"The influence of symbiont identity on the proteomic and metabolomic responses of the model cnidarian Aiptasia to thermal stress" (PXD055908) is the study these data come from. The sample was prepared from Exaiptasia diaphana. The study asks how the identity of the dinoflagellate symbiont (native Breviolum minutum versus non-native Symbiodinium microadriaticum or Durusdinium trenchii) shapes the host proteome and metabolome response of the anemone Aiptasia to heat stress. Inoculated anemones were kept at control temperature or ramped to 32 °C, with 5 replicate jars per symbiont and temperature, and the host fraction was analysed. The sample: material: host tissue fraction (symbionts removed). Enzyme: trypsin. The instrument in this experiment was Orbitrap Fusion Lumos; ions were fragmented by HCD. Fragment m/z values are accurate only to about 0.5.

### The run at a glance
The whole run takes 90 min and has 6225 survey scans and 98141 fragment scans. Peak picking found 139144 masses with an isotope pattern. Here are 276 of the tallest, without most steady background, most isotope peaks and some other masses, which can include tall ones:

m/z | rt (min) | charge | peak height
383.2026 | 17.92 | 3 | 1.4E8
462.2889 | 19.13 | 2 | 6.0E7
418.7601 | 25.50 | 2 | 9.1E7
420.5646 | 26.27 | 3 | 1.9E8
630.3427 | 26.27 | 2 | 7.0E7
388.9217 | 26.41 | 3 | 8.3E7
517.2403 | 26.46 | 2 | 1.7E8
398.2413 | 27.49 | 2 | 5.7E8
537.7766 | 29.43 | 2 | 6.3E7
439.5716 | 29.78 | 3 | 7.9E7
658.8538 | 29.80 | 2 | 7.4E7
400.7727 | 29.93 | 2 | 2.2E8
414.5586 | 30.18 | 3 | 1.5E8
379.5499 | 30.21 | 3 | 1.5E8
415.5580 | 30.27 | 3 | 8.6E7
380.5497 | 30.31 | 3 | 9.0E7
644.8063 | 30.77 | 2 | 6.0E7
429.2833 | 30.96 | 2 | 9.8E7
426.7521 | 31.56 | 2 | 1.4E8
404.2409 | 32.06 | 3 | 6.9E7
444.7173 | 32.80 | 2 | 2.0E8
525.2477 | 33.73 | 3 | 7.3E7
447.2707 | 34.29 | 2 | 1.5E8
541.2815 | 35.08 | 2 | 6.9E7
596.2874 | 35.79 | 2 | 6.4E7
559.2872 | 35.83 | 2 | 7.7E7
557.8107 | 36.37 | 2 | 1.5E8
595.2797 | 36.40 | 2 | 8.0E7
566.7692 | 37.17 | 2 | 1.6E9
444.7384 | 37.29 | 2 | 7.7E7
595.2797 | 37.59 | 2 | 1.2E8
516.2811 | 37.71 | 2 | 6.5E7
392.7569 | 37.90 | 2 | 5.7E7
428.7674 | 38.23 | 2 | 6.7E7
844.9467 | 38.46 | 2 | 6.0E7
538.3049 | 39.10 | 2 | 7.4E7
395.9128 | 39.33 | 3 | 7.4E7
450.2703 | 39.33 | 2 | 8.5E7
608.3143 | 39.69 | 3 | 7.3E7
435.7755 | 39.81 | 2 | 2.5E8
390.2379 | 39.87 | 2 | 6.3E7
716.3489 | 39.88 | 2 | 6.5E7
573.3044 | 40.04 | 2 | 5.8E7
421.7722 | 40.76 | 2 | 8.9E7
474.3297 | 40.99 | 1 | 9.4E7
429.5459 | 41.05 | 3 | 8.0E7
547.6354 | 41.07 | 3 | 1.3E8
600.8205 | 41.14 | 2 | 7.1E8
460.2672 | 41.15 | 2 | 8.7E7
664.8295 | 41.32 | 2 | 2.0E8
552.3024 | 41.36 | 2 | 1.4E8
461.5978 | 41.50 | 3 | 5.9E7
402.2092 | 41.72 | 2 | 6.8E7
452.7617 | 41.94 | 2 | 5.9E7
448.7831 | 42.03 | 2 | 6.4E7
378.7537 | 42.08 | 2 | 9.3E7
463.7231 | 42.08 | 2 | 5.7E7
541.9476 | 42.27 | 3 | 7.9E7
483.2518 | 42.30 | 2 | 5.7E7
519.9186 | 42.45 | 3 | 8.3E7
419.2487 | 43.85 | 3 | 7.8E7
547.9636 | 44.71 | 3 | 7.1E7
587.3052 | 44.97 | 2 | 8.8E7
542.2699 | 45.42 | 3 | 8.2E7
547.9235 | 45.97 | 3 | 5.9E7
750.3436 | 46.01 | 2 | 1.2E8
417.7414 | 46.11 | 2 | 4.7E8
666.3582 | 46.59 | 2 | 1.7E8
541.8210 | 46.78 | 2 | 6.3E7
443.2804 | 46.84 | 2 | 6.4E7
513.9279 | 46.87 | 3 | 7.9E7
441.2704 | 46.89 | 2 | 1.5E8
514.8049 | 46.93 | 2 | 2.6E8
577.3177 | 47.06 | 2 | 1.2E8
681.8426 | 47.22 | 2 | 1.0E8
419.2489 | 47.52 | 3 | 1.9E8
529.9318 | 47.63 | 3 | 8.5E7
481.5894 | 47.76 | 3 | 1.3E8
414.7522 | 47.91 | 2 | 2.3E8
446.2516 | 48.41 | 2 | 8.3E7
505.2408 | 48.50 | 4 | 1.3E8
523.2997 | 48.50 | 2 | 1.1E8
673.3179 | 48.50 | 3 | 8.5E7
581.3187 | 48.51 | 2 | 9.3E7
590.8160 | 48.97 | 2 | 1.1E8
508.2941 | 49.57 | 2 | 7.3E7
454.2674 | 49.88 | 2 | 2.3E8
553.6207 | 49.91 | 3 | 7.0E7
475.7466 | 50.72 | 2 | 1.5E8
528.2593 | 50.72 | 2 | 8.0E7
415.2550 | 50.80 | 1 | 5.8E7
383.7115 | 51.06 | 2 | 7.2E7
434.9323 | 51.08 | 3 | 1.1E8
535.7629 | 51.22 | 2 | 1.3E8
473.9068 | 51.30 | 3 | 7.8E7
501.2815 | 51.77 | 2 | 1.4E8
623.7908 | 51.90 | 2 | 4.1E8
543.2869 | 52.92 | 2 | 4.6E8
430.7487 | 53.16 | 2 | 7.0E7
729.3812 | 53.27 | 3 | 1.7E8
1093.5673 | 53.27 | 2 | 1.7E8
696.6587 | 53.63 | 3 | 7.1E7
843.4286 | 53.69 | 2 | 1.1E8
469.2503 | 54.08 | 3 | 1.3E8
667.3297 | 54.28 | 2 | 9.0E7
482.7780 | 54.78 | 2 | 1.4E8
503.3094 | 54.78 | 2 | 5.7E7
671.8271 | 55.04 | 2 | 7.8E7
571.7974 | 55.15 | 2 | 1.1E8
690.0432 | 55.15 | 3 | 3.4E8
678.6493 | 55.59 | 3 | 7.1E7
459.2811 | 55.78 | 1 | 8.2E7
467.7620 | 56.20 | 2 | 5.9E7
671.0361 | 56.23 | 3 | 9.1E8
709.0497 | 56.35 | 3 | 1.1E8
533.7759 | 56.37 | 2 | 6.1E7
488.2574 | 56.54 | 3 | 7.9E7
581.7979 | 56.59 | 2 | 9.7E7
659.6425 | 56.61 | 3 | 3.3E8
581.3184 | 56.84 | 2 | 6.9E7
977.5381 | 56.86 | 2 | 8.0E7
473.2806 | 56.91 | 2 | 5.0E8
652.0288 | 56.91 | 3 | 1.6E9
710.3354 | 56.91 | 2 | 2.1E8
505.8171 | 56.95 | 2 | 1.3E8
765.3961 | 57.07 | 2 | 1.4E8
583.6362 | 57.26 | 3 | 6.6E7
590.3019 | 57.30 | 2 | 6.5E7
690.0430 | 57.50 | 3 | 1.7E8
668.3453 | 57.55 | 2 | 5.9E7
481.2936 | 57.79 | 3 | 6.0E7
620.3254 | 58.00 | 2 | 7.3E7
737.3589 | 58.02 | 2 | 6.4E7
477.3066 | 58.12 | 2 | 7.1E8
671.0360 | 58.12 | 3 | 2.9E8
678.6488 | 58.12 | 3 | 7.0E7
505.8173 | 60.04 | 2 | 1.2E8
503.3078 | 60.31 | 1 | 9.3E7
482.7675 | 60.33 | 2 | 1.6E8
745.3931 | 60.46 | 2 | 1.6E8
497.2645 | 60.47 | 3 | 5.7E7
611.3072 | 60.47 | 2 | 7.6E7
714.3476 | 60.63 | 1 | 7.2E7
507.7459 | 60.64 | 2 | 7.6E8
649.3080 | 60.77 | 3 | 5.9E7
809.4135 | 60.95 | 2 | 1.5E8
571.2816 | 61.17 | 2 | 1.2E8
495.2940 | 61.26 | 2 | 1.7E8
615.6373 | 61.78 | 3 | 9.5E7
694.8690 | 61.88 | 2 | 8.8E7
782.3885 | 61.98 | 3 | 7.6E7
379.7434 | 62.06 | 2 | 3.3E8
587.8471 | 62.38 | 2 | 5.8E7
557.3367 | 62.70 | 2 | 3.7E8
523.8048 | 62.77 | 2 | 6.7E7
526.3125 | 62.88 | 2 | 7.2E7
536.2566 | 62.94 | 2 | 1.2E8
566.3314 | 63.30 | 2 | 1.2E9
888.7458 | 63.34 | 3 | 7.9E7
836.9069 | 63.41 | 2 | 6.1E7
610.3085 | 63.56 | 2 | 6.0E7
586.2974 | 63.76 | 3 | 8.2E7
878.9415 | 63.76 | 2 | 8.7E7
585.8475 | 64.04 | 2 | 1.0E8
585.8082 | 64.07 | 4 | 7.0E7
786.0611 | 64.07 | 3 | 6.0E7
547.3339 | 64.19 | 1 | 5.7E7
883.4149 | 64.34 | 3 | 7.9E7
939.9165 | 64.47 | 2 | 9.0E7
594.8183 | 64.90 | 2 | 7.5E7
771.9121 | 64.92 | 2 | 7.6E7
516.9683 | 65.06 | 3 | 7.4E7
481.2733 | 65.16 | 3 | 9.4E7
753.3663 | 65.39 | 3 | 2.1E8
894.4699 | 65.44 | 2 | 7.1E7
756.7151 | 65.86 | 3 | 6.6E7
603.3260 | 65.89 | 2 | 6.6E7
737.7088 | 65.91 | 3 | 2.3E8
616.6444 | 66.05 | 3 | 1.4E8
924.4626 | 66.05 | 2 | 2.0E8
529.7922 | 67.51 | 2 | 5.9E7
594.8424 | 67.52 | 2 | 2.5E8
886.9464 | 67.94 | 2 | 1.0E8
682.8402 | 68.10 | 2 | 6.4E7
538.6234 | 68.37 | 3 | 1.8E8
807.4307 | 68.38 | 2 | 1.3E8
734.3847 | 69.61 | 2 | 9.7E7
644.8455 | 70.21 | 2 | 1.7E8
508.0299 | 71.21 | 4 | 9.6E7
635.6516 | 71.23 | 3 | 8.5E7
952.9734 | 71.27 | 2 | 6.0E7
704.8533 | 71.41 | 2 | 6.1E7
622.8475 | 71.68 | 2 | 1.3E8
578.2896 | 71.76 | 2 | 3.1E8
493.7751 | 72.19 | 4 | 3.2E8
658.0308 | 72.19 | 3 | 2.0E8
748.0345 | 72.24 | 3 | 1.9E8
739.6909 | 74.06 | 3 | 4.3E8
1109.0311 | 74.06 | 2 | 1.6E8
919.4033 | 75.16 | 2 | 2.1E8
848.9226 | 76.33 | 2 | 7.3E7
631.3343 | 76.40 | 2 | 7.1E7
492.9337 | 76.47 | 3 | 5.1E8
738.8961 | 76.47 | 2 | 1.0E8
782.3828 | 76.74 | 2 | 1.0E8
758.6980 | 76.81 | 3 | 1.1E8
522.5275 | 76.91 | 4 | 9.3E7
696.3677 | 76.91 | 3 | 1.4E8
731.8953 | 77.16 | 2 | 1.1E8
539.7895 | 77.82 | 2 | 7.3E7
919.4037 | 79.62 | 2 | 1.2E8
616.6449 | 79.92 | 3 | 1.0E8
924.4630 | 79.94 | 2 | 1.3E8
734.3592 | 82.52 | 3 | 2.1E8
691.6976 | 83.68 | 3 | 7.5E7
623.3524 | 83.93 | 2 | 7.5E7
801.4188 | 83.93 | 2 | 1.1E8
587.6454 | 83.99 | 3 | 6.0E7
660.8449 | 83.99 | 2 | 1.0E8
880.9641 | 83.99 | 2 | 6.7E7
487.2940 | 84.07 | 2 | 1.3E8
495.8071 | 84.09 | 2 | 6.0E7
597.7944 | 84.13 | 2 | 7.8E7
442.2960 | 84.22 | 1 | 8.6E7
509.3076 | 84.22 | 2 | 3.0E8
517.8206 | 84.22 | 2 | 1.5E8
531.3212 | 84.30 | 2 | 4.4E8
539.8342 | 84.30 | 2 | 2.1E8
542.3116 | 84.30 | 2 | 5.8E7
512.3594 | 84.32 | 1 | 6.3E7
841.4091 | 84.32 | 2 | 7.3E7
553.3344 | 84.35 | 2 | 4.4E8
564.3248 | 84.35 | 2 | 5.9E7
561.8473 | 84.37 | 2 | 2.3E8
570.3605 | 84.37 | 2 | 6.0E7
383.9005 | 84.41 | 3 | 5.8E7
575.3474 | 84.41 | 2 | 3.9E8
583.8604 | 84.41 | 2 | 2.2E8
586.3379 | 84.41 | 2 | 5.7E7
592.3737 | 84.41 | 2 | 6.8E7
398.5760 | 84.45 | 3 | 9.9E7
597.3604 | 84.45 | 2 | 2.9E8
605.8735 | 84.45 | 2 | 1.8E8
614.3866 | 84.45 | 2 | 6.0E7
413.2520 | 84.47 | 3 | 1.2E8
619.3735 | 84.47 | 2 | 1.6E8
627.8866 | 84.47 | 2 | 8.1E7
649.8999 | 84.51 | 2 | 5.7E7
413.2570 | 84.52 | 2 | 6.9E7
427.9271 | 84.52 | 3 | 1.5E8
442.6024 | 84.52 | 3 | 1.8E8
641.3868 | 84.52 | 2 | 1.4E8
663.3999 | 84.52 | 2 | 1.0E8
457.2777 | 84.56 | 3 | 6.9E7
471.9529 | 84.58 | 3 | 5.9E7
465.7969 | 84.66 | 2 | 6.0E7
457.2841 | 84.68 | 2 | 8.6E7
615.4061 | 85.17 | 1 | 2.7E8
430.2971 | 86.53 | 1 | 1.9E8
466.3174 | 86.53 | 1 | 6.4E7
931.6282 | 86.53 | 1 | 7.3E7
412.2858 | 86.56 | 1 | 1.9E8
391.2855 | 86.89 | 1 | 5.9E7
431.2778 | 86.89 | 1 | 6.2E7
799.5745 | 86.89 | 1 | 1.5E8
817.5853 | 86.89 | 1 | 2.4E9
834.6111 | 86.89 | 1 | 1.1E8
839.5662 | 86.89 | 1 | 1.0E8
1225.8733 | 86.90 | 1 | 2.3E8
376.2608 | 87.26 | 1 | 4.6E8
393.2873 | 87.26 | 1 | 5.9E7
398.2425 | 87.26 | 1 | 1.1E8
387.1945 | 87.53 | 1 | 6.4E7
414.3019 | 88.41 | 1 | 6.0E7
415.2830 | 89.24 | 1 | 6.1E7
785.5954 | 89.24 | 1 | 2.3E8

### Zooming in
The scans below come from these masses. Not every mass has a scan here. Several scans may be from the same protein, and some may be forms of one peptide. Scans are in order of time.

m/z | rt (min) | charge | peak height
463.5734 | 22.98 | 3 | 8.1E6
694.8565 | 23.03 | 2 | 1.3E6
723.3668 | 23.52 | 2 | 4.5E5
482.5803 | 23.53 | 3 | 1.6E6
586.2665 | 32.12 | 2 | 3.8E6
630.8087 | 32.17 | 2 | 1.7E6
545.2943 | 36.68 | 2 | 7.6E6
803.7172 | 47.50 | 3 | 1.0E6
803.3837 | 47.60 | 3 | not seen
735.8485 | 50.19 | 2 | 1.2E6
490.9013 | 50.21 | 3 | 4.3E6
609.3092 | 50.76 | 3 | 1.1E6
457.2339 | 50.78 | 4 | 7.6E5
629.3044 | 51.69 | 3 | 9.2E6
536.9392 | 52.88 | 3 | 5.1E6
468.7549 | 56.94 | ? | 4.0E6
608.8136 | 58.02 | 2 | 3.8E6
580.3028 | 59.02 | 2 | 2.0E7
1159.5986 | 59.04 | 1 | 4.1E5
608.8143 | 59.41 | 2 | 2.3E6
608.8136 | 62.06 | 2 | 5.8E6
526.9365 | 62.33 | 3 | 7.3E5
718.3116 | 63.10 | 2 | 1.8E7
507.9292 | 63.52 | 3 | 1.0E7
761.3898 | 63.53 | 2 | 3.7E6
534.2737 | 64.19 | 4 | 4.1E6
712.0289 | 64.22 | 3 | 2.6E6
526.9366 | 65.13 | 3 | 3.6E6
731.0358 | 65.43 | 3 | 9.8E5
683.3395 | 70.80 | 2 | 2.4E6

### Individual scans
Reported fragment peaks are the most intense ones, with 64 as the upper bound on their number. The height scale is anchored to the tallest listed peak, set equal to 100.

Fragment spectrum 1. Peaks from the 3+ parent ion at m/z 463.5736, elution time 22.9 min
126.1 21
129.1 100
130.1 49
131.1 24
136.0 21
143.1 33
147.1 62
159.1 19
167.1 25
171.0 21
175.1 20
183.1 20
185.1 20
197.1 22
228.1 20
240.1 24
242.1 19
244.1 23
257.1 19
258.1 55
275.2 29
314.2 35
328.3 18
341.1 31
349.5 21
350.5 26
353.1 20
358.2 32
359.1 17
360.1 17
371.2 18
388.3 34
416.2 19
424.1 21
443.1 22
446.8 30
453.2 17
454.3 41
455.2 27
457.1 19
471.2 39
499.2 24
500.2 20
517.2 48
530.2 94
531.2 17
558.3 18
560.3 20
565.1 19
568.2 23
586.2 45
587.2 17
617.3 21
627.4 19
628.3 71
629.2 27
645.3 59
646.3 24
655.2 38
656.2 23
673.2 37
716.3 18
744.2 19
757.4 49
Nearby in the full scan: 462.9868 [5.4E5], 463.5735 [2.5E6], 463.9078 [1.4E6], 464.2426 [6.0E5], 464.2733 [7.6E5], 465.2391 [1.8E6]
Fragment matches: 147.1: y1 +K; 275.2: y2 +Q; 388.3: y3 +I; 517.2: y4 +E; 645.3: y5 +Q; 716.3: y6 +A; 244.1: b2 +KD; 358.2: b3 +N; 471.2: b4 +L; 586.2: b5 +D; 673.2: b6 +S; 744.2: b7 +A; 129.1: y1-H2O; 257.1: y2-H2O; 371.2: y3-NH3; 499.2: y4-H2O; 341.1: b3-NH3; 453.2: b4-H2O; 568.2: b5-H2O; 587.2: b5 M+1; 646.3: y5 M+1
Best candidate: KDNLDSAQEIQK (99%)
From: Spectrin alpha chain (A0A913XIN2)

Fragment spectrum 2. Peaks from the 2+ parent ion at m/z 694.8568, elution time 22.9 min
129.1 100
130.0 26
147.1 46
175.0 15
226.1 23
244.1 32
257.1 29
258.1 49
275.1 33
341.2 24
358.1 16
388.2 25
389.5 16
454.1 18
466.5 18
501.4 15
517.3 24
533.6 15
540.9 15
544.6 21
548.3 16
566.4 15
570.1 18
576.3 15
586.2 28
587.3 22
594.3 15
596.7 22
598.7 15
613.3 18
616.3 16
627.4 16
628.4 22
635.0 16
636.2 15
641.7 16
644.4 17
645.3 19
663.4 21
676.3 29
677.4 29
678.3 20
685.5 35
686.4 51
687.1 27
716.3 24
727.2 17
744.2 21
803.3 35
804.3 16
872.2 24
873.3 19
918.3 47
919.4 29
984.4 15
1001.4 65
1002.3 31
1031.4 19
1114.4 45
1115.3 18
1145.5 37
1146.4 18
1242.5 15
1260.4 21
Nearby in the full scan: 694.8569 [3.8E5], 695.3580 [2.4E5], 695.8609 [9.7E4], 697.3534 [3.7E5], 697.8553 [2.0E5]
The same neutral mass as scan 1, at another charge and at about the same time. The peaks in common include that scan's b5, b7, y1, y2, y3, y4, y5 and y6.
Fragment matches: 147.1: y1 +K; 275.1: y2 +Q; 388.2: y3 +I; 517.3: y4 +E; 645.3: y5 +Q; 716.3: y6 +A; 803.3: y7 +S; 918.3: y8 +D; 1031.4: y9 +L; 1145.5: y10 +N; 1260.4: y11 +D; 244.1: b2 +KD; 358.1: b3 +N; 586.2: b5 +LD; 744.2: b7 +SA; 872.2: b8 +Q; 1001.4: b9 +E; 1114.4: b10 +I; 1242.5: b11 +Q; 129.1: y1-H2O; 257.1: y2-H2O; 258.1: y2-NH3; 226.1: b2-H2O; 341.2: b3-NH3; 454.1: b4-NH3; 727.2: b7-NH3; 984.4: b9-NH3; 685.5: precursor-H2O++; 804.3: y7 M+1; 919.4: y8 M+1; 1002.3: b9 M+1; 1115.3: b10 M+1; 1146.4: y10 M+1
Best candidate: KDNLDSAQEIQK (99%)
From: Spectrin alpha chain (A0A913XIN2)

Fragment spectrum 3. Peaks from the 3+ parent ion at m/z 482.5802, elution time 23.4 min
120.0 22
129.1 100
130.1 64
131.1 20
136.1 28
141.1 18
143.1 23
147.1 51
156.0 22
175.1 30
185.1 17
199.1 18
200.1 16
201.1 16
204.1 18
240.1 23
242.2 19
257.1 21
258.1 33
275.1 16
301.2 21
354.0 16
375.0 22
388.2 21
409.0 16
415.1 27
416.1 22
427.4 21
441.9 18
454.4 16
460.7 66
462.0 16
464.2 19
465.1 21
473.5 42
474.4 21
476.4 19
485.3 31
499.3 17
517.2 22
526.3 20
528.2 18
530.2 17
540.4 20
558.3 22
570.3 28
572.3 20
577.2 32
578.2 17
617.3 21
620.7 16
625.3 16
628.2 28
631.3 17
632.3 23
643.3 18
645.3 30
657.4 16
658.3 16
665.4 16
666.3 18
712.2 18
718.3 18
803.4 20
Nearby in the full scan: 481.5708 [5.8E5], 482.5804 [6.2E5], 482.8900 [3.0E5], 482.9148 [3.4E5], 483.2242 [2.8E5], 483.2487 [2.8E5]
Fragment matches: 147.1: y1 +K; 275.1: y2 +Q; 388.2: y3 +I; 517.2: y4 +E; 645.3: y5 +Q; 803.4: y7 +SA; 301.2: b2 +[Carbamidomethyl]-KD; 415.1: b3 +N; 528.2: b4 +L; 643.3: b5 +D; 465.1: b8++ +SAQ; 129.1: y1-H2O; 257.1: y2-H2O; 577.2: b10-H2O++
Best candidate: [Carbamidomethyl]-KDNLDSAQEIQK (45%); else KD[Carbamidomethyl]NLDSAQEIQK (30%)
The peaks do not settle the modification site.
From: Spectrin alpha chain (A0A913XIN2), if the peptide is right

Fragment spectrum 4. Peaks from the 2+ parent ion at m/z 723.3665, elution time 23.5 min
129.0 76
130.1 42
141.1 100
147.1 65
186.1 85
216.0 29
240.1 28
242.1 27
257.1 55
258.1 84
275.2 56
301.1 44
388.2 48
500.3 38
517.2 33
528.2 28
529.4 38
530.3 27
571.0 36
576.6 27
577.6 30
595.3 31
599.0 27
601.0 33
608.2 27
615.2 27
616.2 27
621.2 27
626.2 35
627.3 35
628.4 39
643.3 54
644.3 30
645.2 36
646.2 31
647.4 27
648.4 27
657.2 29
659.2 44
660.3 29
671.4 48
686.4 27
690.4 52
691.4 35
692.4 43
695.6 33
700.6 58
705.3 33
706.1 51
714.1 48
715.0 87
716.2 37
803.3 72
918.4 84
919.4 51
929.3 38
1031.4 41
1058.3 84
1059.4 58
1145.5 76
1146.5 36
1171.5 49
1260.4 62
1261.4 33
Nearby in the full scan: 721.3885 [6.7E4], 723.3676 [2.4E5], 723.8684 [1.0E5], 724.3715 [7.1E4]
Against scan 2, this peptide measures about 57.02 Da heavier. Recurring here: that scan's y3, y4, y5, y7, y8, y9, y10 and y11. Shifted by that mass: that scan's b2 to 301.1, b5 to 643.3, b8 to 929.3, b10 to 1171.5.
Fragment matches: 147.1: y1 +K; 275.2: y2 +Q; 388.2: y3 +I; 517.2: y4 +E; 645.2: y5 +Q; 803.3: y7 +SA; 918.4: y8 +D; 1031.4: y9 +L; 1145.5: y10 +N; 1260.4: y11 +D; 186.1: b1 +[Carbamidomethyl]-K; 301.1: b2 +D; 528.2: b4 +NL; 643.3: b5 +D; 929.3: b8 +SAQ; 1171.5: b10 +EI; 129.0: y1-H2O; 257.1: y2-H2O; 615.2: a5; 714.1: precursor-H2O++; 644.3: b5 M+1; 919.4: y8 M+1; 1146.5: y10 M+1; 1261.4: y11 M+1
Best candidate: [Carbamidomethyl]-KDNLDSAQEIQK (85%)
From: Spectrin alpha chain (A0A913XIN2)

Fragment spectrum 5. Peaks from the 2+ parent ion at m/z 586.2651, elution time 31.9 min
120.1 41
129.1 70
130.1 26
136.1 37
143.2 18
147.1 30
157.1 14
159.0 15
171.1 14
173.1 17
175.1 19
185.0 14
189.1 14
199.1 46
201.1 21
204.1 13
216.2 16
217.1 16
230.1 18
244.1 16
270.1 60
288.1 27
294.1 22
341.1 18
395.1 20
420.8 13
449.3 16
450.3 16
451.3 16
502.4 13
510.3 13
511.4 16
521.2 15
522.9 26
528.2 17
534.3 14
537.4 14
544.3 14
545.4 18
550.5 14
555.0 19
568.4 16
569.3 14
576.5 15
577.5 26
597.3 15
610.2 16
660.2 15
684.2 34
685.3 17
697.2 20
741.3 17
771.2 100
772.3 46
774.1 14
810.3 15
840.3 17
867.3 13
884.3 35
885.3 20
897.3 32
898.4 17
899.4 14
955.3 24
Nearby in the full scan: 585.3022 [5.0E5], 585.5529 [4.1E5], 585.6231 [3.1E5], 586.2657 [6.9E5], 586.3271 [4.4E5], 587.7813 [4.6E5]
Fragment matches: 175.1: y1 +R; 395.1: y3 +YG; 510.3: y4 +D; 597.3: y5 +S; 684.2: y6 +S; 771.2: y7 +S; 884.3: y8 +L; 955.3: y9 +A; 288.1: b3 +DTA; 157.1: y1-H2O; 867.3: y8-NH3; 199.1: b2-H2O; 270.1: b3-H2O; 189.1: a2; 577.5: precursor-H2O++; 136.1: imm Y; 685.3: y6 M+1; 772.3: y7 M+1; 885.3: y8 M+1
Best candidate: DTALSSSDYGR (99%)
From: Spectrin alpha chain (A0A913XIN2)

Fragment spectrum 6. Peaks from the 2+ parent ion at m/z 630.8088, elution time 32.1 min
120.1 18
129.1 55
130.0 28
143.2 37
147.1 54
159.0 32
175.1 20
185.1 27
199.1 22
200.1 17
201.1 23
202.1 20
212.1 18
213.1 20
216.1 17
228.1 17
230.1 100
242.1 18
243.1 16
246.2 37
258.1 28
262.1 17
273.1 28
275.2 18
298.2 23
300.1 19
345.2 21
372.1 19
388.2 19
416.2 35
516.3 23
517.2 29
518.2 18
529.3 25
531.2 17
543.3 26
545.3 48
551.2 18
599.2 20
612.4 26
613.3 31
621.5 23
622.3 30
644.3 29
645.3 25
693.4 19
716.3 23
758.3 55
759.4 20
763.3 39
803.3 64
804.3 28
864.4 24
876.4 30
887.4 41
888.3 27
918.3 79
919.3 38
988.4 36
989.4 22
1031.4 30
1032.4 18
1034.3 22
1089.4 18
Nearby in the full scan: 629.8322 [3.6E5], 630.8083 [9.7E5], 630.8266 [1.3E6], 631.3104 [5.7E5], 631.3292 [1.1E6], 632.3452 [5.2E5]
Against scan 1, this peptide measures about 128.10 Da lighter. Shared peaks include that scan's y1, y2, y3, y4 and y6. Shifted by that mass: that scan's b3 to 230.1 (b2 here), b6 to 545.3 (b5 here).
Fragment matches: 147.1: y1 +K; 275.2: y2 +Q; 388.2: y3 +I; 517.2: y4 +E; 716.3: y6 +AQ; 803.3: y7 +S; 918.3: y8 +D; 1031.4: y9 +L; 516.3: y9++; 230.1: b2 +DN; 545.3: b5 +LDS; 129.1: y1-H2O; 258.1: y2-NH3; 212.1: b2-H2O; 213.1: b2-NH3; 599.2: b6-NH3; 804.3: y7 M+1; 919.3: y8 M+1; 1032.4: y9 M+1
Best candidate: DNLDSAQEIQK (99%)
From: Spectrin alpha chain (A0A913XIN2)

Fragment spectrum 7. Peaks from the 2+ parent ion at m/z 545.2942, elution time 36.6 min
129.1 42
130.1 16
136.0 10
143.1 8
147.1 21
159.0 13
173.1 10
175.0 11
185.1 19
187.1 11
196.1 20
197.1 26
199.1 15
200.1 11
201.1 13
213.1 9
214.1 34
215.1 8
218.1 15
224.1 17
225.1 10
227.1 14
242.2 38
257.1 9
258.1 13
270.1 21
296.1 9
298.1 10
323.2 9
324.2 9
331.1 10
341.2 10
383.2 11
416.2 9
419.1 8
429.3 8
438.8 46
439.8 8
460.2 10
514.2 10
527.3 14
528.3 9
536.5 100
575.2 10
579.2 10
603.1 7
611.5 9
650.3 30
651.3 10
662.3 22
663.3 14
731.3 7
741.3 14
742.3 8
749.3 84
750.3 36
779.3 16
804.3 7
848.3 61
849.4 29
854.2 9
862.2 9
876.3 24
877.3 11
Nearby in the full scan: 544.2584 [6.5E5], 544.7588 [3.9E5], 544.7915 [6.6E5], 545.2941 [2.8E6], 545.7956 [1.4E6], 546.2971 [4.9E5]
Fragment matches: 147.1: y1 +K; 218.1: y2 +A; 331.1: y3 +L; 460.2: y4 +E; 575.2: y5 +D; 662.3: y6 +S; 749.3: y7 +S; 848.3: y8 +V; 242.2: b2 +QL; 341.2: b3 +V; 129.1: y1-H2O; 201.1: y2-NH3; 224.1: b2-H2O; 323.2: b3-H2O; 741.3: b7-H2O; 214.1: a2; 536.5: precursor-H2O++; 750.3: y7 M+1; 849.4: y8 M+1
Best candidate: QLVSSDELAK (99%)
From: Spectrin alpha chain (A0A913XIN2)

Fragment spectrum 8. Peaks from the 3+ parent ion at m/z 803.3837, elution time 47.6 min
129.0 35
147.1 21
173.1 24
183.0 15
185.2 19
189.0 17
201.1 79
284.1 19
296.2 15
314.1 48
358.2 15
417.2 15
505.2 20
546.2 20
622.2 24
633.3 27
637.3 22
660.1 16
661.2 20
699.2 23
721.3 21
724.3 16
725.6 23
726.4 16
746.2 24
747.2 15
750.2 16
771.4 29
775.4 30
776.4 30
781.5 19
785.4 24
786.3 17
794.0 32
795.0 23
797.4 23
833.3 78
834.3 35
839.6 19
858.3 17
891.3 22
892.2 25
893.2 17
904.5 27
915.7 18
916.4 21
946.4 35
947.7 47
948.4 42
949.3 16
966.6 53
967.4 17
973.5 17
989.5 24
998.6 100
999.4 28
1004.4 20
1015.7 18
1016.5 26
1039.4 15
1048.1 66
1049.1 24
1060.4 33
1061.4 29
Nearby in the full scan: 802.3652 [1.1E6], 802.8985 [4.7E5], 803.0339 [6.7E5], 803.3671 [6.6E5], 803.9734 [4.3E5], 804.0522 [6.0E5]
Fragment matches: 147.1: y1 +K; 622.2: y5; 721.3: y6 +V; 858.3: y7 +H; 633.3: y10++ +DYE; 775.4: y13++ +VGK; 904.5: y15++ +EE; 947.7: y16++ +S; 998.6: y17++ +T; 1048.1: y18++ +V; 699.2: y18+++; 201.1: b2 +EA; 314.1: b3 +I; 129.0: y1-H2O; 183.0: b2-H2O; 296.2: b3-H2O; 173.1: a2; 797.4: precursor-H2O+++
Best candidate: EAIVTSEEVGKDYEHVEAM[Oxidation]QK (99%)
From: Spectrin alpha chain (A0A913XIN2)

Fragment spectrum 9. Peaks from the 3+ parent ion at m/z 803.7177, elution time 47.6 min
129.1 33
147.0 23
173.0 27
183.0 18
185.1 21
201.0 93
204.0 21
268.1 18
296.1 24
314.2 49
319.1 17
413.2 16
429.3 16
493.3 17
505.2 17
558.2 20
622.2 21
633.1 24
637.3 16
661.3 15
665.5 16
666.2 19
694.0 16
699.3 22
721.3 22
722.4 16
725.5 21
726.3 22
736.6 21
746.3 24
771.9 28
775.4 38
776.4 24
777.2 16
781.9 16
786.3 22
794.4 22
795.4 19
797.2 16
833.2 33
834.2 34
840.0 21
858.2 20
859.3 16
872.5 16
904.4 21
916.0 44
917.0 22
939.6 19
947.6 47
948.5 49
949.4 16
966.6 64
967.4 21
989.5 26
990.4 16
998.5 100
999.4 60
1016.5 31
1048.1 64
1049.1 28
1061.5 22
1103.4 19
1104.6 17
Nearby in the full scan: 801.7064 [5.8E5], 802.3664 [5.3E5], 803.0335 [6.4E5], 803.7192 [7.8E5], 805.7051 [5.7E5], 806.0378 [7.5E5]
Fragment matches: 147.0: y1 +K; 493.3: y4 +AM[Oxidation]Q; 622.2: y5 +E; 721.3: y6 +V; 858.2: y7 +H; 633.1: y10++ +DYE; 775.4: y13++ +VGK; 840.0: y14++ +E; 904.4: y15++ +E; 947.6: y16++ +S; 998.5: y17++ +T; 666.2: y17+++; 1048.1: y18++ +V; 699.3: y18+++; 201.0: b2 +EA; 314.2: b3 +I; 413.2: b4 +V; 129.1: y1-H2O; 183.0: b2-H2O; 296.1: b3-H2O; 173.0: a2
Best candidate: EAIVTSEEVGKDYEHVEAM[Oxidation]QK isolated at M+1 (99%)
From: Spectrin alpha chain (A0A913XIN2)

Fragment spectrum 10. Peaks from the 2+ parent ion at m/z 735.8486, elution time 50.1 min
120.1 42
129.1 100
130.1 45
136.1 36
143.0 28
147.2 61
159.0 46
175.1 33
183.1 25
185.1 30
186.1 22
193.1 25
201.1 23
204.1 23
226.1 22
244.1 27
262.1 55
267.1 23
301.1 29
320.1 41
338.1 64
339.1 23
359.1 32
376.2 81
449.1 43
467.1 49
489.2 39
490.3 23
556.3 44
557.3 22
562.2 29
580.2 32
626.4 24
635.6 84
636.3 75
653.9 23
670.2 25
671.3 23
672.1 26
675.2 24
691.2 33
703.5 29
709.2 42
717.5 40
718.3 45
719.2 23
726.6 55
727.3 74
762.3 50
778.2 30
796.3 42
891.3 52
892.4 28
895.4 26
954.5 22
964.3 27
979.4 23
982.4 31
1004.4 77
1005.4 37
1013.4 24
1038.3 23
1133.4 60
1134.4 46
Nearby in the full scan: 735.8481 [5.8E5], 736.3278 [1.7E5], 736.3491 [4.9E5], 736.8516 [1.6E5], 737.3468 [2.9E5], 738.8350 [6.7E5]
Fragment matches: 147.2: y1 +K; 262.1: y2 +D; 376.2: y3 +N; 489.2: y4 +I; 675.2: y5 +W; 762.3: y6 +S; 891.3: y7 +E; 1004.4: y8 +L; 1133.4: y9 +E; 636.3: y10++ +H; 201.1: b2 +EA; 338.1: b3 +H; 467.1: b4 +E; 580.2: b5 +L; 709.2: b6 +E; 796.3: b7 +S; 982.4: b8 +W; 244.1: y2-H2O; 183.1: b2-H2O; 320.1: b3-H2O; 449.1: b4-H2O; 562.2: b5-H2O; 691.2: b6-H2O; 778.2: b7-H2O; 964.3: b8-H2O; 726.6: precursor-H2O++; 159.0: imm W; 892.4: y7 M+1; 1005.4: y8 M+1; 1134.4: y9 M+1
Best candidate: EAHELESWINDK (99%)
From: Spectrin alpha chain (A0A913XIN2)

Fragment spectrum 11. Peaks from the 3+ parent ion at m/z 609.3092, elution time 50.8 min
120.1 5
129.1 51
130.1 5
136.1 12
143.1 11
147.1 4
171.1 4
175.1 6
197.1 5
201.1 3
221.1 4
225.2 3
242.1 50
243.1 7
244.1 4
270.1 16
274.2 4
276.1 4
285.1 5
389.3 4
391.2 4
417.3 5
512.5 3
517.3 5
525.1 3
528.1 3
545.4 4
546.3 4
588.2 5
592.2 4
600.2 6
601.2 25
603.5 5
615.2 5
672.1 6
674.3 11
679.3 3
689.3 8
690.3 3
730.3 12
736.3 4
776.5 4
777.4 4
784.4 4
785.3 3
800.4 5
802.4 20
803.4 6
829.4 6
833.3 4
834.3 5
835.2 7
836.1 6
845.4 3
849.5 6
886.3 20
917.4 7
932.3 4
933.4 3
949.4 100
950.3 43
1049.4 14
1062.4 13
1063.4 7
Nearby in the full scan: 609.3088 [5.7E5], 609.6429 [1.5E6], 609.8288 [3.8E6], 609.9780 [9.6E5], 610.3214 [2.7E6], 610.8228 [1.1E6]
Fragment matches: 175.1: y1 +R; 274.2: y2 +V; 517.3: y4 +NE; 588.2: y5 +A; 689.3: y6 +T; 802.4: y7 +L; 917.4: y8 +D; 849.5: y14++; 276.1: b2 +KF; 120.1: imm F; 690.3: y6 M+1; 803.4: y7 M+1
Best candidate: KFDDFQKDLTANEVR (99%)
From: Spectrin alpha chain (A0A913XIN2)

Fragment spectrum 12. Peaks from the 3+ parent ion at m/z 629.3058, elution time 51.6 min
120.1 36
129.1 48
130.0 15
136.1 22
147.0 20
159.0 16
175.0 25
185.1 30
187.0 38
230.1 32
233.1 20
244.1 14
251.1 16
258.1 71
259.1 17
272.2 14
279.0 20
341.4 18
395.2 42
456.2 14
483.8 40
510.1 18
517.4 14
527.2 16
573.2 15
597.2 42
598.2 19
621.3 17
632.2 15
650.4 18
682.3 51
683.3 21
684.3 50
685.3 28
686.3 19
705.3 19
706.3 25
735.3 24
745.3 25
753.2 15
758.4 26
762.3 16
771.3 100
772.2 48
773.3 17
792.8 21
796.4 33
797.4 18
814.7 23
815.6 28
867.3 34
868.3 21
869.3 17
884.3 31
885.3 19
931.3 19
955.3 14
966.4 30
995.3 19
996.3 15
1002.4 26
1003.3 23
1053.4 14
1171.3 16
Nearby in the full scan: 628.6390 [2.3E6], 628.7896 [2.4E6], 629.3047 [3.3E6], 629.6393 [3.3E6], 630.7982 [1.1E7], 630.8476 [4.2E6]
Against scan 5, this peptide measures about 714.38 Da heavier. The peaks in common include scan 5's y1, y3, y4, y5, y6, y7, y8 and y9. Moved by the same mass: scan 5's b3 to 1002.4 (b9 here).
Fragment matches: 175.0: y1 +R; 395.2: y3 +YG; 510.1: y4 +D; 597.2: y5 +S; 684.3: y6 +S; 771.3: y7 +S; 884.3: y8 +L; 955.3: y9 +A; 1171.3: y11 +DT; 650.4: y12++ +K; 758.4: y14++ +SE; 258.1: b2 +AW; 931.3: b8; 1002.4: b9 +A; 230.1: a2; 136.1: imm Y; 159.0: imm W; 598.2: y5 M+1; 685.3: y6 M+1; 772.2: y7 M+1; 885.3: y8 M+1
Best candidate: AWISEKDTALSSSDYGR (99%)
From: Spectrin alpha chain (A0A913XIN2)

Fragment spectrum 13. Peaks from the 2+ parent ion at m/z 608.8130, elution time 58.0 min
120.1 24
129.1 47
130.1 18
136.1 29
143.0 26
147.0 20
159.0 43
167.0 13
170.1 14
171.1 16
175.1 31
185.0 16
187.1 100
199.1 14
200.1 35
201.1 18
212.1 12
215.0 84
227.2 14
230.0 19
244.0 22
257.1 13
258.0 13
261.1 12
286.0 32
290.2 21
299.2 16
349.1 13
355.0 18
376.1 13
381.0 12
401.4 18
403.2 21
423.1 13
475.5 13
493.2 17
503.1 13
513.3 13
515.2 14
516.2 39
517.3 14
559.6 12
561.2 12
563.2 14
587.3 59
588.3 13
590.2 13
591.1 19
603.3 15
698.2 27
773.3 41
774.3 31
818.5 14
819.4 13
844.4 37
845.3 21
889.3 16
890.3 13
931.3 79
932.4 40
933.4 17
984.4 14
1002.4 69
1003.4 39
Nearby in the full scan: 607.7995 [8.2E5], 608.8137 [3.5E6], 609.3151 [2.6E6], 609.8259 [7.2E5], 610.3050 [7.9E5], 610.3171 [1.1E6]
Fragment matches: 175.1: y1 +R; 290.2: y2 +D; 403.2: y3 +I; 516.2: y4 +L; 587.3: y5 +A; 773.3: y6 +E[Carbamidomethyl]; 844.4: y7 +A; 931.3: y8 +S; 1002.4: y9 +A; 215.0: b2 +DV; 286.0: b3 +A; 355.0: b4-H2O; 187.1: a2; 517.3: y4 M+1; 588.3: y5 M+1; 845.3: y7 M+1; 932.4: y8 M+1; 1003.4: y9 M+1
Best candidate: DVASAE[Carbamidomethyl]ALIDR (90%)
From: Spectrin alpha chain (A0A913XIN2)

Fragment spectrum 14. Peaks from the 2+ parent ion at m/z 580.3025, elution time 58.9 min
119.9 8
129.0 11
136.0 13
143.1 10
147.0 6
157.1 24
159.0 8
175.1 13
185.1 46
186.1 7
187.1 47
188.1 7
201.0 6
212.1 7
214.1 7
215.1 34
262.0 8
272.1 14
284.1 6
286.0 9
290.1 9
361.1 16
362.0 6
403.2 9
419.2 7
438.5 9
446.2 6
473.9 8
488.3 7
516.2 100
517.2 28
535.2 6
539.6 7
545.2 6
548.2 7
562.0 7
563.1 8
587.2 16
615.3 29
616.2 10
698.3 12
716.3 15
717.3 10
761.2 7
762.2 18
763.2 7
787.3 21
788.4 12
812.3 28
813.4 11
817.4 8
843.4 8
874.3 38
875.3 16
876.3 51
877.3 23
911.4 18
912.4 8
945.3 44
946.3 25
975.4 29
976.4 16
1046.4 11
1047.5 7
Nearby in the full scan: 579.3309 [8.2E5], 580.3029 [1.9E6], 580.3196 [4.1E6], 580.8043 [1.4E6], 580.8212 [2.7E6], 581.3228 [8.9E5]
Relative to scan 13, this peptide measures about 57.02 Da lighter. The peaks in common include scan 13's b2, b3, y1, y2, y3, y4 and y5. Moved by the same mass: scan 13's y6 to 716.3, y7 to 787.3, y8 to 874.3, y9 to 945.3.
Fragment matches: 175.1: y1 +R; 290.1: y2 +D; 403.2: y3 +I; 516.2: y4 +L; 587.2: y5 +A; 716.3: y6 +E; 787.3: y7 +A; 874.3: y8 +S; 945.3: y9 +A; 215.1: b2 +DV; 286.0: b3 +A; 157.1: y1-H2O; 272.1: y2-H2O; 698.3: y6-H2O; 187.1: a2; 545.2: a6; 517.2: y4 M+1; 788.4: y7 M+1; 875.3: y8 M+1; 946.3: y9 M+1
Best candidate: DVASAEALIDR (99%)
From: Spectrin alpha chain (A0A913XIN2)

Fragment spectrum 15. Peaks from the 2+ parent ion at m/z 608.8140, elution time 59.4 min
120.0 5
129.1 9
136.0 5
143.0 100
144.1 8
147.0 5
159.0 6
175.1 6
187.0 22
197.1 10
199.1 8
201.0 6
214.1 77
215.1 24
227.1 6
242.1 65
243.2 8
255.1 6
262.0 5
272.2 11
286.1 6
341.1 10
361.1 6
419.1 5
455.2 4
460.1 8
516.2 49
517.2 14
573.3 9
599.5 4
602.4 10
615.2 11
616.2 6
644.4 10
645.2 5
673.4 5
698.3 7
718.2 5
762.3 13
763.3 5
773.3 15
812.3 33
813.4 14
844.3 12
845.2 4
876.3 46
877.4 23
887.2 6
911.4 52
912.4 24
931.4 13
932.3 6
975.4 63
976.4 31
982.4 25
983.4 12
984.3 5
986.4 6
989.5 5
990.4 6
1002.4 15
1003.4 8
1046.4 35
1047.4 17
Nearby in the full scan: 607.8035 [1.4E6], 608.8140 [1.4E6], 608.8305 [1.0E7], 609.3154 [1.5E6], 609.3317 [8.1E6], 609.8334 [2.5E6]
Fragment matches: 175.1: y1 +R; 460.1: y3 +ID[Carbamidomethyl]; 573.3: y4 +L; 644.4: y5 +A; 773.3: y6 +E; 844.3: y7 +A; 931.4: y8 +S; 1002.4: y9 +A; 286.1: b3 +DVA; 197.1: b2-H2O; 187.0: a2; 645.2: y5 M+1; 845.2: y7 M+1; 932.3: y8 M+1; 1003.4: y9 M+1
Best candidate: DVASAEALID[Carbamidomethyl]R (30%)
From: Spectrin alpha chain (A0A913XIN2), if the peptide is right

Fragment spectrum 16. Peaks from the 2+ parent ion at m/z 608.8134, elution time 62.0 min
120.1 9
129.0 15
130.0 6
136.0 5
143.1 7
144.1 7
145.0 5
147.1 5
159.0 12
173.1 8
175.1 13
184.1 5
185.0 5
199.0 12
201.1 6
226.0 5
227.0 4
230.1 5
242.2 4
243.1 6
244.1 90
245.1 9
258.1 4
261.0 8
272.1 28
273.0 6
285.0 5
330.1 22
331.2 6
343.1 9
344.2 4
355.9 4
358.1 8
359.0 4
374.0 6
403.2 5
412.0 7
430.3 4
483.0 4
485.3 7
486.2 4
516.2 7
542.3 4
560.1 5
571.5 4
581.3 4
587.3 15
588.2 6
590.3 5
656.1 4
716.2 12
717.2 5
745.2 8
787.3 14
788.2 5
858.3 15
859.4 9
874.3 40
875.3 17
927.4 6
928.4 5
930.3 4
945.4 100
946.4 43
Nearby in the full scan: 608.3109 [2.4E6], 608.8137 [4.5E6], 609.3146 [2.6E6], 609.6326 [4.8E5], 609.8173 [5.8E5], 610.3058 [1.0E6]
Same precursor as scan 13, but 4 min later. A modification may sit on another residue here, which would move the fragments between the two sites. Shared peaks include scan 13's y1, y3, y4 and y5.
Fragment matches: 175.1: y1 +R; 403.2: y3 +ID; 516.2: y4 +L; 587.3: y5 +A; 716.2: y6 +E; 787.3: y7 +A; 874.3: y8 +S; 945.4: y9 +A; 173.1: b1 +[Carbamidomethyl]-D; 272.1: b2 +V; 343.1: b3 +A; 430.3: b4 +S; 412.0: b4-H2O; 244.1: a2; 588.2: y5 M+1; 717.2: y6 M+1; 788.2: y7 M+1; 875.3: y8 M+1; 946.4: y9 M+1
Best candidate: [Carbamidomethyl]-DVASAEALIDR (50%); else D[Carbamidomethyl]VASAEALIDR (35%)
The peaks do not settle the modification site.
From: Spectrin alpha chain (A0A913XIN2)

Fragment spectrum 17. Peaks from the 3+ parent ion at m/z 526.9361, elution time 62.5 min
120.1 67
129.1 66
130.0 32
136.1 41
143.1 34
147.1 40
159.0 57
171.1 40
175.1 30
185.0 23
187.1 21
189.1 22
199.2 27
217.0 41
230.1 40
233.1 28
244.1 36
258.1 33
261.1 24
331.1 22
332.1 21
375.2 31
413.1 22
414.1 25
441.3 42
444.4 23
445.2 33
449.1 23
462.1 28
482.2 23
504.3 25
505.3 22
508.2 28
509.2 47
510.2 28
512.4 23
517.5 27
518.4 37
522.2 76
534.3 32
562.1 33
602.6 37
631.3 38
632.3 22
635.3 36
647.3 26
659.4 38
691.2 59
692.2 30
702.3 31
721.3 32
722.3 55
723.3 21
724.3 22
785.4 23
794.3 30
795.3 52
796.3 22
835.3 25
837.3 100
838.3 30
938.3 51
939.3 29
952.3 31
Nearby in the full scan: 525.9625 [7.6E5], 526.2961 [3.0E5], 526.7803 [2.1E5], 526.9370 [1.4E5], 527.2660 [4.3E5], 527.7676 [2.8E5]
Fragment matches: 147.1: y1 +K; 445.2: y4 +ANL; 631.3: y5 +W; 702.3: y6 +A; 509.2: y8++ +EE[Carbamidomethyl]; 449.1: b3 +RYE; 562.1: b4 +L; 691.2: b5 +E; 129.1: a1 or y1-H2O; 136.1: imm Y; 159.0: imm W; 692.2: b5 M+1
Best candidate: RYELEE[Carbamidomethyl]AWANLK (85%)
From: Spectrin alpha chain (A0A913XIN2)

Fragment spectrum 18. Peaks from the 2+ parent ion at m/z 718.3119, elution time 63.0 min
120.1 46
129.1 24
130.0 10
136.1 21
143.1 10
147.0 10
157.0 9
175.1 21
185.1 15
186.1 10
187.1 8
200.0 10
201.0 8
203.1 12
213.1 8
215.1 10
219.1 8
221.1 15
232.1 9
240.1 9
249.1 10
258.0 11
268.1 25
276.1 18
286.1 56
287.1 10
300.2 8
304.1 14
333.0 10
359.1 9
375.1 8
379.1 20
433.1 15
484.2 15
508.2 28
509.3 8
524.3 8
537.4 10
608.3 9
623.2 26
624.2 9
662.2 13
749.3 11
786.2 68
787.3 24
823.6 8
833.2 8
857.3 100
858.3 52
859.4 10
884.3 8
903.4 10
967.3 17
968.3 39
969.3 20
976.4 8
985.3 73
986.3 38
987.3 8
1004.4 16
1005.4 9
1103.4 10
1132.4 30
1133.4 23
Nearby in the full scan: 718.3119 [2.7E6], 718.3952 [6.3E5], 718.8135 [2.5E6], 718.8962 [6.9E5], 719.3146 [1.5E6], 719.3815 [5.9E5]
Fragment matches: 175.1: y1 +R; 232.1: y2 +G; 379.1: y3 +F; 508.2: y4 +E; 623.2: y5 +D; 786.2: y6 +Y; 857.3: y7 +A; 985.3: y8 +Q; 1132.4: y9 +F; 203.1: b2 +DS; 304.1: b3 +T; 157.0: y1-H2O; 968.3: y8-NH3; 286.1: b3-H2O; 433.1: b4-H2O; 276.1: a3; 120.1: imm F; 136.1: imm Y; 509.3: y4 M+1; 624.2: y5 M+1; 787.3: y6 M+1; 858.3: y7 M+1; 969.3: y8-NH3 M+1; 986.3: y8 M+1; 1133.4: y9 M+1
Best candidate: DSTFQAYDEFGR (99%)
From: Spectrin alpha chain (A0A913XIN2)

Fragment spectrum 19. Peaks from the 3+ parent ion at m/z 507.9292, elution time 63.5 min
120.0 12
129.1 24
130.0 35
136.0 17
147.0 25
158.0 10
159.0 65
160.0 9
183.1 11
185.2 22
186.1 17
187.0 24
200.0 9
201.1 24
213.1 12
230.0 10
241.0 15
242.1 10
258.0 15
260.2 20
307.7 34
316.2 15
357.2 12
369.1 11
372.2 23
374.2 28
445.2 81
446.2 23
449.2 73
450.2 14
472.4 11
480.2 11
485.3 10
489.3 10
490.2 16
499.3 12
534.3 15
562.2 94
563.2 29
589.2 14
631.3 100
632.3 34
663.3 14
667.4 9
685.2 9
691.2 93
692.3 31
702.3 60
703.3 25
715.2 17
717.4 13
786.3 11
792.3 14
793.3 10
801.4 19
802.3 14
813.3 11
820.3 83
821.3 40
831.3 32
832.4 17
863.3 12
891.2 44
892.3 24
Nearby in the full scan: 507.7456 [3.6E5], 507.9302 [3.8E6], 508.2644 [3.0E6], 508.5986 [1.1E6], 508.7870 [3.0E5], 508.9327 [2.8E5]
Compared with scan 17, the neutral mass is about 57.02 Da lighter. Shared peaks include that scan's b3, b4, b5, y1, y4, y5 and y6.
Fragment matches: 147.0: y1 +K; 260.2: y2 +L; 374.2: y3 +N; 445.2: y4 +A; 631.3: y5 +W; 316.2: y5++; 702.3: y6 +A; 831.3: y7 +E; 449.2: b3 +RYE; 562.2: b4 +L; 691.2: b5 +E; 820.3: b6 +E; 891.2: b7 +A; 357.2: y3-NH3; 534.3: a4; 663.3: a5; 129.1: a1 or y1-H2O; 136.0: imm Y; 159.0: imm W; 450.2: b3 M+1; 563.2: b4 M+1; 632.3: y5 M+1; 692.3: b5 M+1; 703.3: y6 M+1; 821.3: b6 M+1; 832.4: y7 M+1; 892.3: b7 M+1
Best candidate: RYELEEAWANLK (99%)
From: Spectrin alpha chain (A0A913XIN2)

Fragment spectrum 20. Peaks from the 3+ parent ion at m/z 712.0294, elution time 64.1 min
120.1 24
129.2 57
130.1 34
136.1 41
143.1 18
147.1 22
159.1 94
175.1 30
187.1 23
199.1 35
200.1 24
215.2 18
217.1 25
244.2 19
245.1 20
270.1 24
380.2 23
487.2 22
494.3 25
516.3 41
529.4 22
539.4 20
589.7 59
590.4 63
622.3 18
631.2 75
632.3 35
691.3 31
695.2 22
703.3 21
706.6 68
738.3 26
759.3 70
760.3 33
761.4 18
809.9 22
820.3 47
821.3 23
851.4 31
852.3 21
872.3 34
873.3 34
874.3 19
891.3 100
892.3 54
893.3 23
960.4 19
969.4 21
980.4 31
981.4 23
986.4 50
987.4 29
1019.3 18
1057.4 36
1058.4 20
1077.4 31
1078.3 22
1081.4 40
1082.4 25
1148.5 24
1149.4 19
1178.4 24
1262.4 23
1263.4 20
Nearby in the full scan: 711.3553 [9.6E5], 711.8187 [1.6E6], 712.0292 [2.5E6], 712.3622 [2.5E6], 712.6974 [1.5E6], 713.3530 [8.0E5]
Relative to scan 19, this peptide measures about 612.30 Da heavier. Recurring here: scan 19's b5, b6 and b7. Moved by the same mass, divided by the ion's charge: scan 19's y1 to 759.3 (y7 here), y2 to 872.3 (y8 here), y3 to 986.4 (y9 here), y4 to 1057.4 (y10 here), y5++ to 622.3 (y11++ here).
Fragment matches: 175.1: y1 +R; 516.3: y5; 631.2: y6 +D; 759.3: y7 +K; 380.2: y7++; 872.3: y8 +L; 986.4: y9 +N; 1057.4: y10 +A; 529.4: y10++; 622.3: y11++ +W; 691.3: b5; 820.3: b6 +E; 891.3: b7 +A; 1077.4: b8 +W; 539.4: b8++; 1148.5: b9 +A; 1262.4: b10 +N; 809.9: b13++ +LKD; 980.4: b17++; 969.4: y9-NH3; 136.1: imm Y; 159.1: imm W; 632.3: y6 M+1; 760.3: y7 M+1; 821.3: b6 M+1; 892.3: b7 M+1; 987.4: y9 M+1; 1058.4: y10 M+1; 1078.3: b8 M+1; 1149.4: b9 M+1; 1263.4: b10 M+1
Best candidate: RYELEEAWANLKDQAAAR (99%)
From: Spectrin alpha chain (A0A913XIN2)

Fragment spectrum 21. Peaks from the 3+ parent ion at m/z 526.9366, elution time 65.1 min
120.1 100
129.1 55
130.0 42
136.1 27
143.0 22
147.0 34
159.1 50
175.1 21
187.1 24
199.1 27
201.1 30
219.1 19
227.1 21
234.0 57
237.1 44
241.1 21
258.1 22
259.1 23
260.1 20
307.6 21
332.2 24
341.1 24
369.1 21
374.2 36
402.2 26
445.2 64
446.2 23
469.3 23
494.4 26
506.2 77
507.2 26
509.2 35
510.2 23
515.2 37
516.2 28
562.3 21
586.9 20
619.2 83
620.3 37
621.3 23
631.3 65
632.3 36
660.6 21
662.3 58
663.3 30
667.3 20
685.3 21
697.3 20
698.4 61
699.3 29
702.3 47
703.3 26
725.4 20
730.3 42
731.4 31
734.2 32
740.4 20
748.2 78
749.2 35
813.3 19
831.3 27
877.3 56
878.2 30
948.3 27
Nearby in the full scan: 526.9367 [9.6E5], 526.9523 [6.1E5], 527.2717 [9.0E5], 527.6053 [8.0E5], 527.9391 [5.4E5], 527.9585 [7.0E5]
The same precursor as scan 17, but 3 min later. A modification may sit on another residue here, which would move the fragments between the two sites. The peaks in common include that scan's y1, y4, y5 and y6.
Fragment matches: 147.0: y1 +K; 260.1: y2 +L; 374.2: y3 +N; 445.2: y4 +A; 631.3: y5 +W; 702.3: y6 +A; 831.3: y7 +E; 506.2: b3 +[Carbamidomethyl]-RYE; 619.2: b4 +L; 748.2: b5 +E; 877.3: b6 +E; 948.3: b7 +A; 129.1: y1-H2O; 685.3: y6-NH3; 136.1: imm Y; 159.1: imm W; 446.2: y4 M+1; 507.2: b3 M+1; 620.3: b4 M+1; 632.3: y5 M+1; 703.3: y6 M+1; 749.2: b5 M+1; 878.2: b6 M+1
Best candidate: [Carbamidomethyl]-RYELEEAWANLK (55%); else RYE[Carbamidomethyl]LEEAWANLK (15%)
The peaks do not settle the modification site.
From: Spectrin alpha chain (A0A913XIN2), if the peptide is right

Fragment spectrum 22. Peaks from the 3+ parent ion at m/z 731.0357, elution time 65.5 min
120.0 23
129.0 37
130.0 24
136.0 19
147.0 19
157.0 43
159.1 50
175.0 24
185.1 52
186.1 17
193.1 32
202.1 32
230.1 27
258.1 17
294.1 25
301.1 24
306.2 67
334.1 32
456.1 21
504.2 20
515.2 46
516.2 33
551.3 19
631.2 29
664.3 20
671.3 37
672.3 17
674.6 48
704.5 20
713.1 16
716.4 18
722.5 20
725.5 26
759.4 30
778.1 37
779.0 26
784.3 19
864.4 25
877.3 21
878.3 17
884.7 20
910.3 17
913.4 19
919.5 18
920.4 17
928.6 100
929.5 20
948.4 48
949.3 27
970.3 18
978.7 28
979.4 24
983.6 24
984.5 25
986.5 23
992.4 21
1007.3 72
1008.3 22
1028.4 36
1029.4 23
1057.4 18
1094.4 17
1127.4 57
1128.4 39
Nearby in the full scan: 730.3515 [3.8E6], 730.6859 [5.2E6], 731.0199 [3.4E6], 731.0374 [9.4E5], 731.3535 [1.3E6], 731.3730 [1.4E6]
Fragment matches: 175.0: y1 +R; 631.2: y6; 759.4: y7 +K; 986.5: y9 +NL; 1057.4: y10 +A; 722.5: y13++ +EAW; 877.3: b6; 948.4: b7 +A; 157.0: y1-H2O; 129.0: a1; 136.0: imm Y; 159.1: imm W; 949.3: b7 M+1
Best candidate: RYELE[Carbamidomethyl]EAWANLKDQAAAR (30%); else RYE[Carbamidomethyl]LEEAWANLKDQAAAR (20%); else RYELEE[Carbamidomethyl]AWANLKDQAAAR (10%); else [Carbamidomethyl]-RYELEEAWANLKDQAAAR (10%)
The peaks do not settle the modification site.
From: Spectrin alpha chain (A0A913XIN2), if the peptide is right

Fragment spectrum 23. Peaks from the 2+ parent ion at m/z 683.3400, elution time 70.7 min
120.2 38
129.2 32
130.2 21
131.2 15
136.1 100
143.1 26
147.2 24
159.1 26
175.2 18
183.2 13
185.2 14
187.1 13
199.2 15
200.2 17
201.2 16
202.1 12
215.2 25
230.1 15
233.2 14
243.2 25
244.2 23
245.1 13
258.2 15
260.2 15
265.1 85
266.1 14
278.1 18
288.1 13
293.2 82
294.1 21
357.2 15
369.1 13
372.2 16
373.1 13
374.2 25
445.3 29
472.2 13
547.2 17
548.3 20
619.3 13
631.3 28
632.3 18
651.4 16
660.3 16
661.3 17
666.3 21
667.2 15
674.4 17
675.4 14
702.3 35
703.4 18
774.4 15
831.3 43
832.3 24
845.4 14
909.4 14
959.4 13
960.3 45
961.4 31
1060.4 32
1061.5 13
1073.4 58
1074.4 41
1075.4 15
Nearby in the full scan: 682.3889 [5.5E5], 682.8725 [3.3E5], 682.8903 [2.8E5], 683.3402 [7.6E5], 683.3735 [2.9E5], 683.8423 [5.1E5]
Relative to scan 19, this peptide measures about 156.10 Da lighter. The peaks in common include that scan's y1, y2, y3, y4, y5, y6 and y7. Moved by the same mass: scan 19's b3 to 293.2 (b2 here).
Fragment matches: 147.2: y1 +K; 260.2: y2 +L; 374.2: y3 +N; 445.3: y4 +A; 631.3: y5 +W; 702.3: y6 +A; 831.3: y7 +E; 960.3: y8 +E; 1073.4: y9 +L; 293.2: b2 +YE; 129.2: y1-H2O; 243.2: y2-NH3; 357.2: y3-NH3; 265.1: a2; 674.4: precursor-H2O++; 159.1: imm W; 703.4: y6 M+1; 832.3: y7 M+1; 961.4: y8 M+1; 1074.4: y9 M+1
Best candidate: YELEEAWANLK (99%)
From: Spectrin alpha chain (A0A913XIN2)

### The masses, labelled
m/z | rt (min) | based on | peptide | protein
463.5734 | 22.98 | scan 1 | KDNLDSAQEIQK | Spectrin alpha chain (A0A913XIN2)
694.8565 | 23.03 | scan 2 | KDNLDSAQEIQK | Spectrin alpha chain (A0A913XIN2)
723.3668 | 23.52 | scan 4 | [Carbamidomethyl]-KDNLDSAQEIQK | Spectrin alpha chain (A0A913XIN2)
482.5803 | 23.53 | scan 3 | [Carbamidomethyl]-KDNLDSAQEIQK (only a guess) | Spectrin alpha chain (A0A913XIN2), if the peptide is right
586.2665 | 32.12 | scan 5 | DTALSSSDYGR | Spectrin alpha chain (A0A913XIN2)
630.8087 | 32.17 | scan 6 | DNLDSAQEIQK | Spectrin alpha chain (A0A913XIN2)
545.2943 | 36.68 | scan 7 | QLVSSDELAK | Spectrin alpha chain (A0A913XIN2)
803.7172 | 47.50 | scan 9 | EAIVTSEEVGKDYEHVEAM[Oxidation]QK isolated at M+1 | Spectrin alpha chain (A0A913XIN2)
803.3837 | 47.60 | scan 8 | EAIVTSEEVGKDYEHVEAM[Oxidation]QK | Spectrin alpha chain (A0A913XIN2)
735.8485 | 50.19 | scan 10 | EAHELESWINDK | Spectrin alpha chain (A0A913XIN2)
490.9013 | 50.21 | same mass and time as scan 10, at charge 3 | EAHELESWINDK | Spectrin alpha chain (A0A913XIN2)
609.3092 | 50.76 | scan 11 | KFDDFQKDLTANEVR | Spectrin alpha chain (A0A913XIN2)
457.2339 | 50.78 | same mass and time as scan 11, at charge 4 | KFDDFQKDLTANEVR | Spectrin alpha chain (A0A913XIN2)
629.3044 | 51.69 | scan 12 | AWISEKDTALSSSDYGR | Spectrin alpha chain (A0A913XIN2)
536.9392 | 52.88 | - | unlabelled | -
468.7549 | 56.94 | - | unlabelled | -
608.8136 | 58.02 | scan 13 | DVASAE[Carbamidomethyl]ALIDR | Spectrin alpha chain (A0A913XIN2)
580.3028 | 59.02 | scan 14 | DVASAEALIDR | Spectrin alpha chain (A0A913XIN2)
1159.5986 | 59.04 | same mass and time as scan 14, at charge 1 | DVASAEALIDR | Spectrin alpha chain (A0A913XIN2)
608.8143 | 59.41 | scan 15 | DVASAEALID[Carbamidomethyl]R (only a guess) | Spectrin alpha chain (A0A913XIN2), if the peptide is right
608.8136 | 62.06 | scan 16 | [Carbamidomethyl]-DVASAEALIDR (site uncertain) | Spectrin alpha chain (A0A913XIN2)
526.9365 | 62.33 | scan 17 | RYELEE[Carbamidomethyl]AWANLK | Spectrin alpha chain (A0A913XIN2)
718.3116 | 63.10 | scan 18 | DSTFQAYDEFGR | Spectrin alpha chain (A0A913XIN2)
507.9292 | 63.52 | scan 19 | RYELEEAWANLK | Spectrin alpha chain (A0A913XIN2)
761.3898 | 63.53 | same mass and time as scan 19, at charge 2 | RYELEEAWANLK | Spectrin alpha chain (A0A913XIN2)
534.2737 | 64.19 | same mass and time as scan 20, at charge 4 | RYELEEAWANLKDQAAAR | Spectrin alpha chain (A0A913XIN2)
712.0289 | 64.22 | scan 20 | RYELEEAWANLKDQAAAR | Spectrin alpha chain (A0A913XIN2)
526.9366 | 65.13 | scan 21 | [Carbamidomethyl]-RYELEEAWANLK (uncertain) | Spectrin alpha chain (A0A913XIN2), if the peptide is right
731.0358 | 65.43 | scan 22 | RYELE[Carbamidomethyl]EAWANLKDQAAAR (only a guess) | Spectrin alpha chain (A0A913XIN2), if the peptide is right
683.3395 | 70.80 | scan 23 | YELEEAWANLK | Spectrin alpha chain (A0A913XIN2)

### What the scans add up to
- Scans 1, 2, 4, 5, 6, 7, 8, 9, 10, 11, 12, 13, 14, 16, 17, 18, 19, 20 and 23: 13 peptides of Spectrin alpha chain (A0A913XIN2). These scans cover residues 1082-1129, 1173-1184, 1194-1210, 1261-1278, 1307-1327 and 1339-1350 of its 2413 residues. Scans 3, 15, 21 and 22 may belong here too.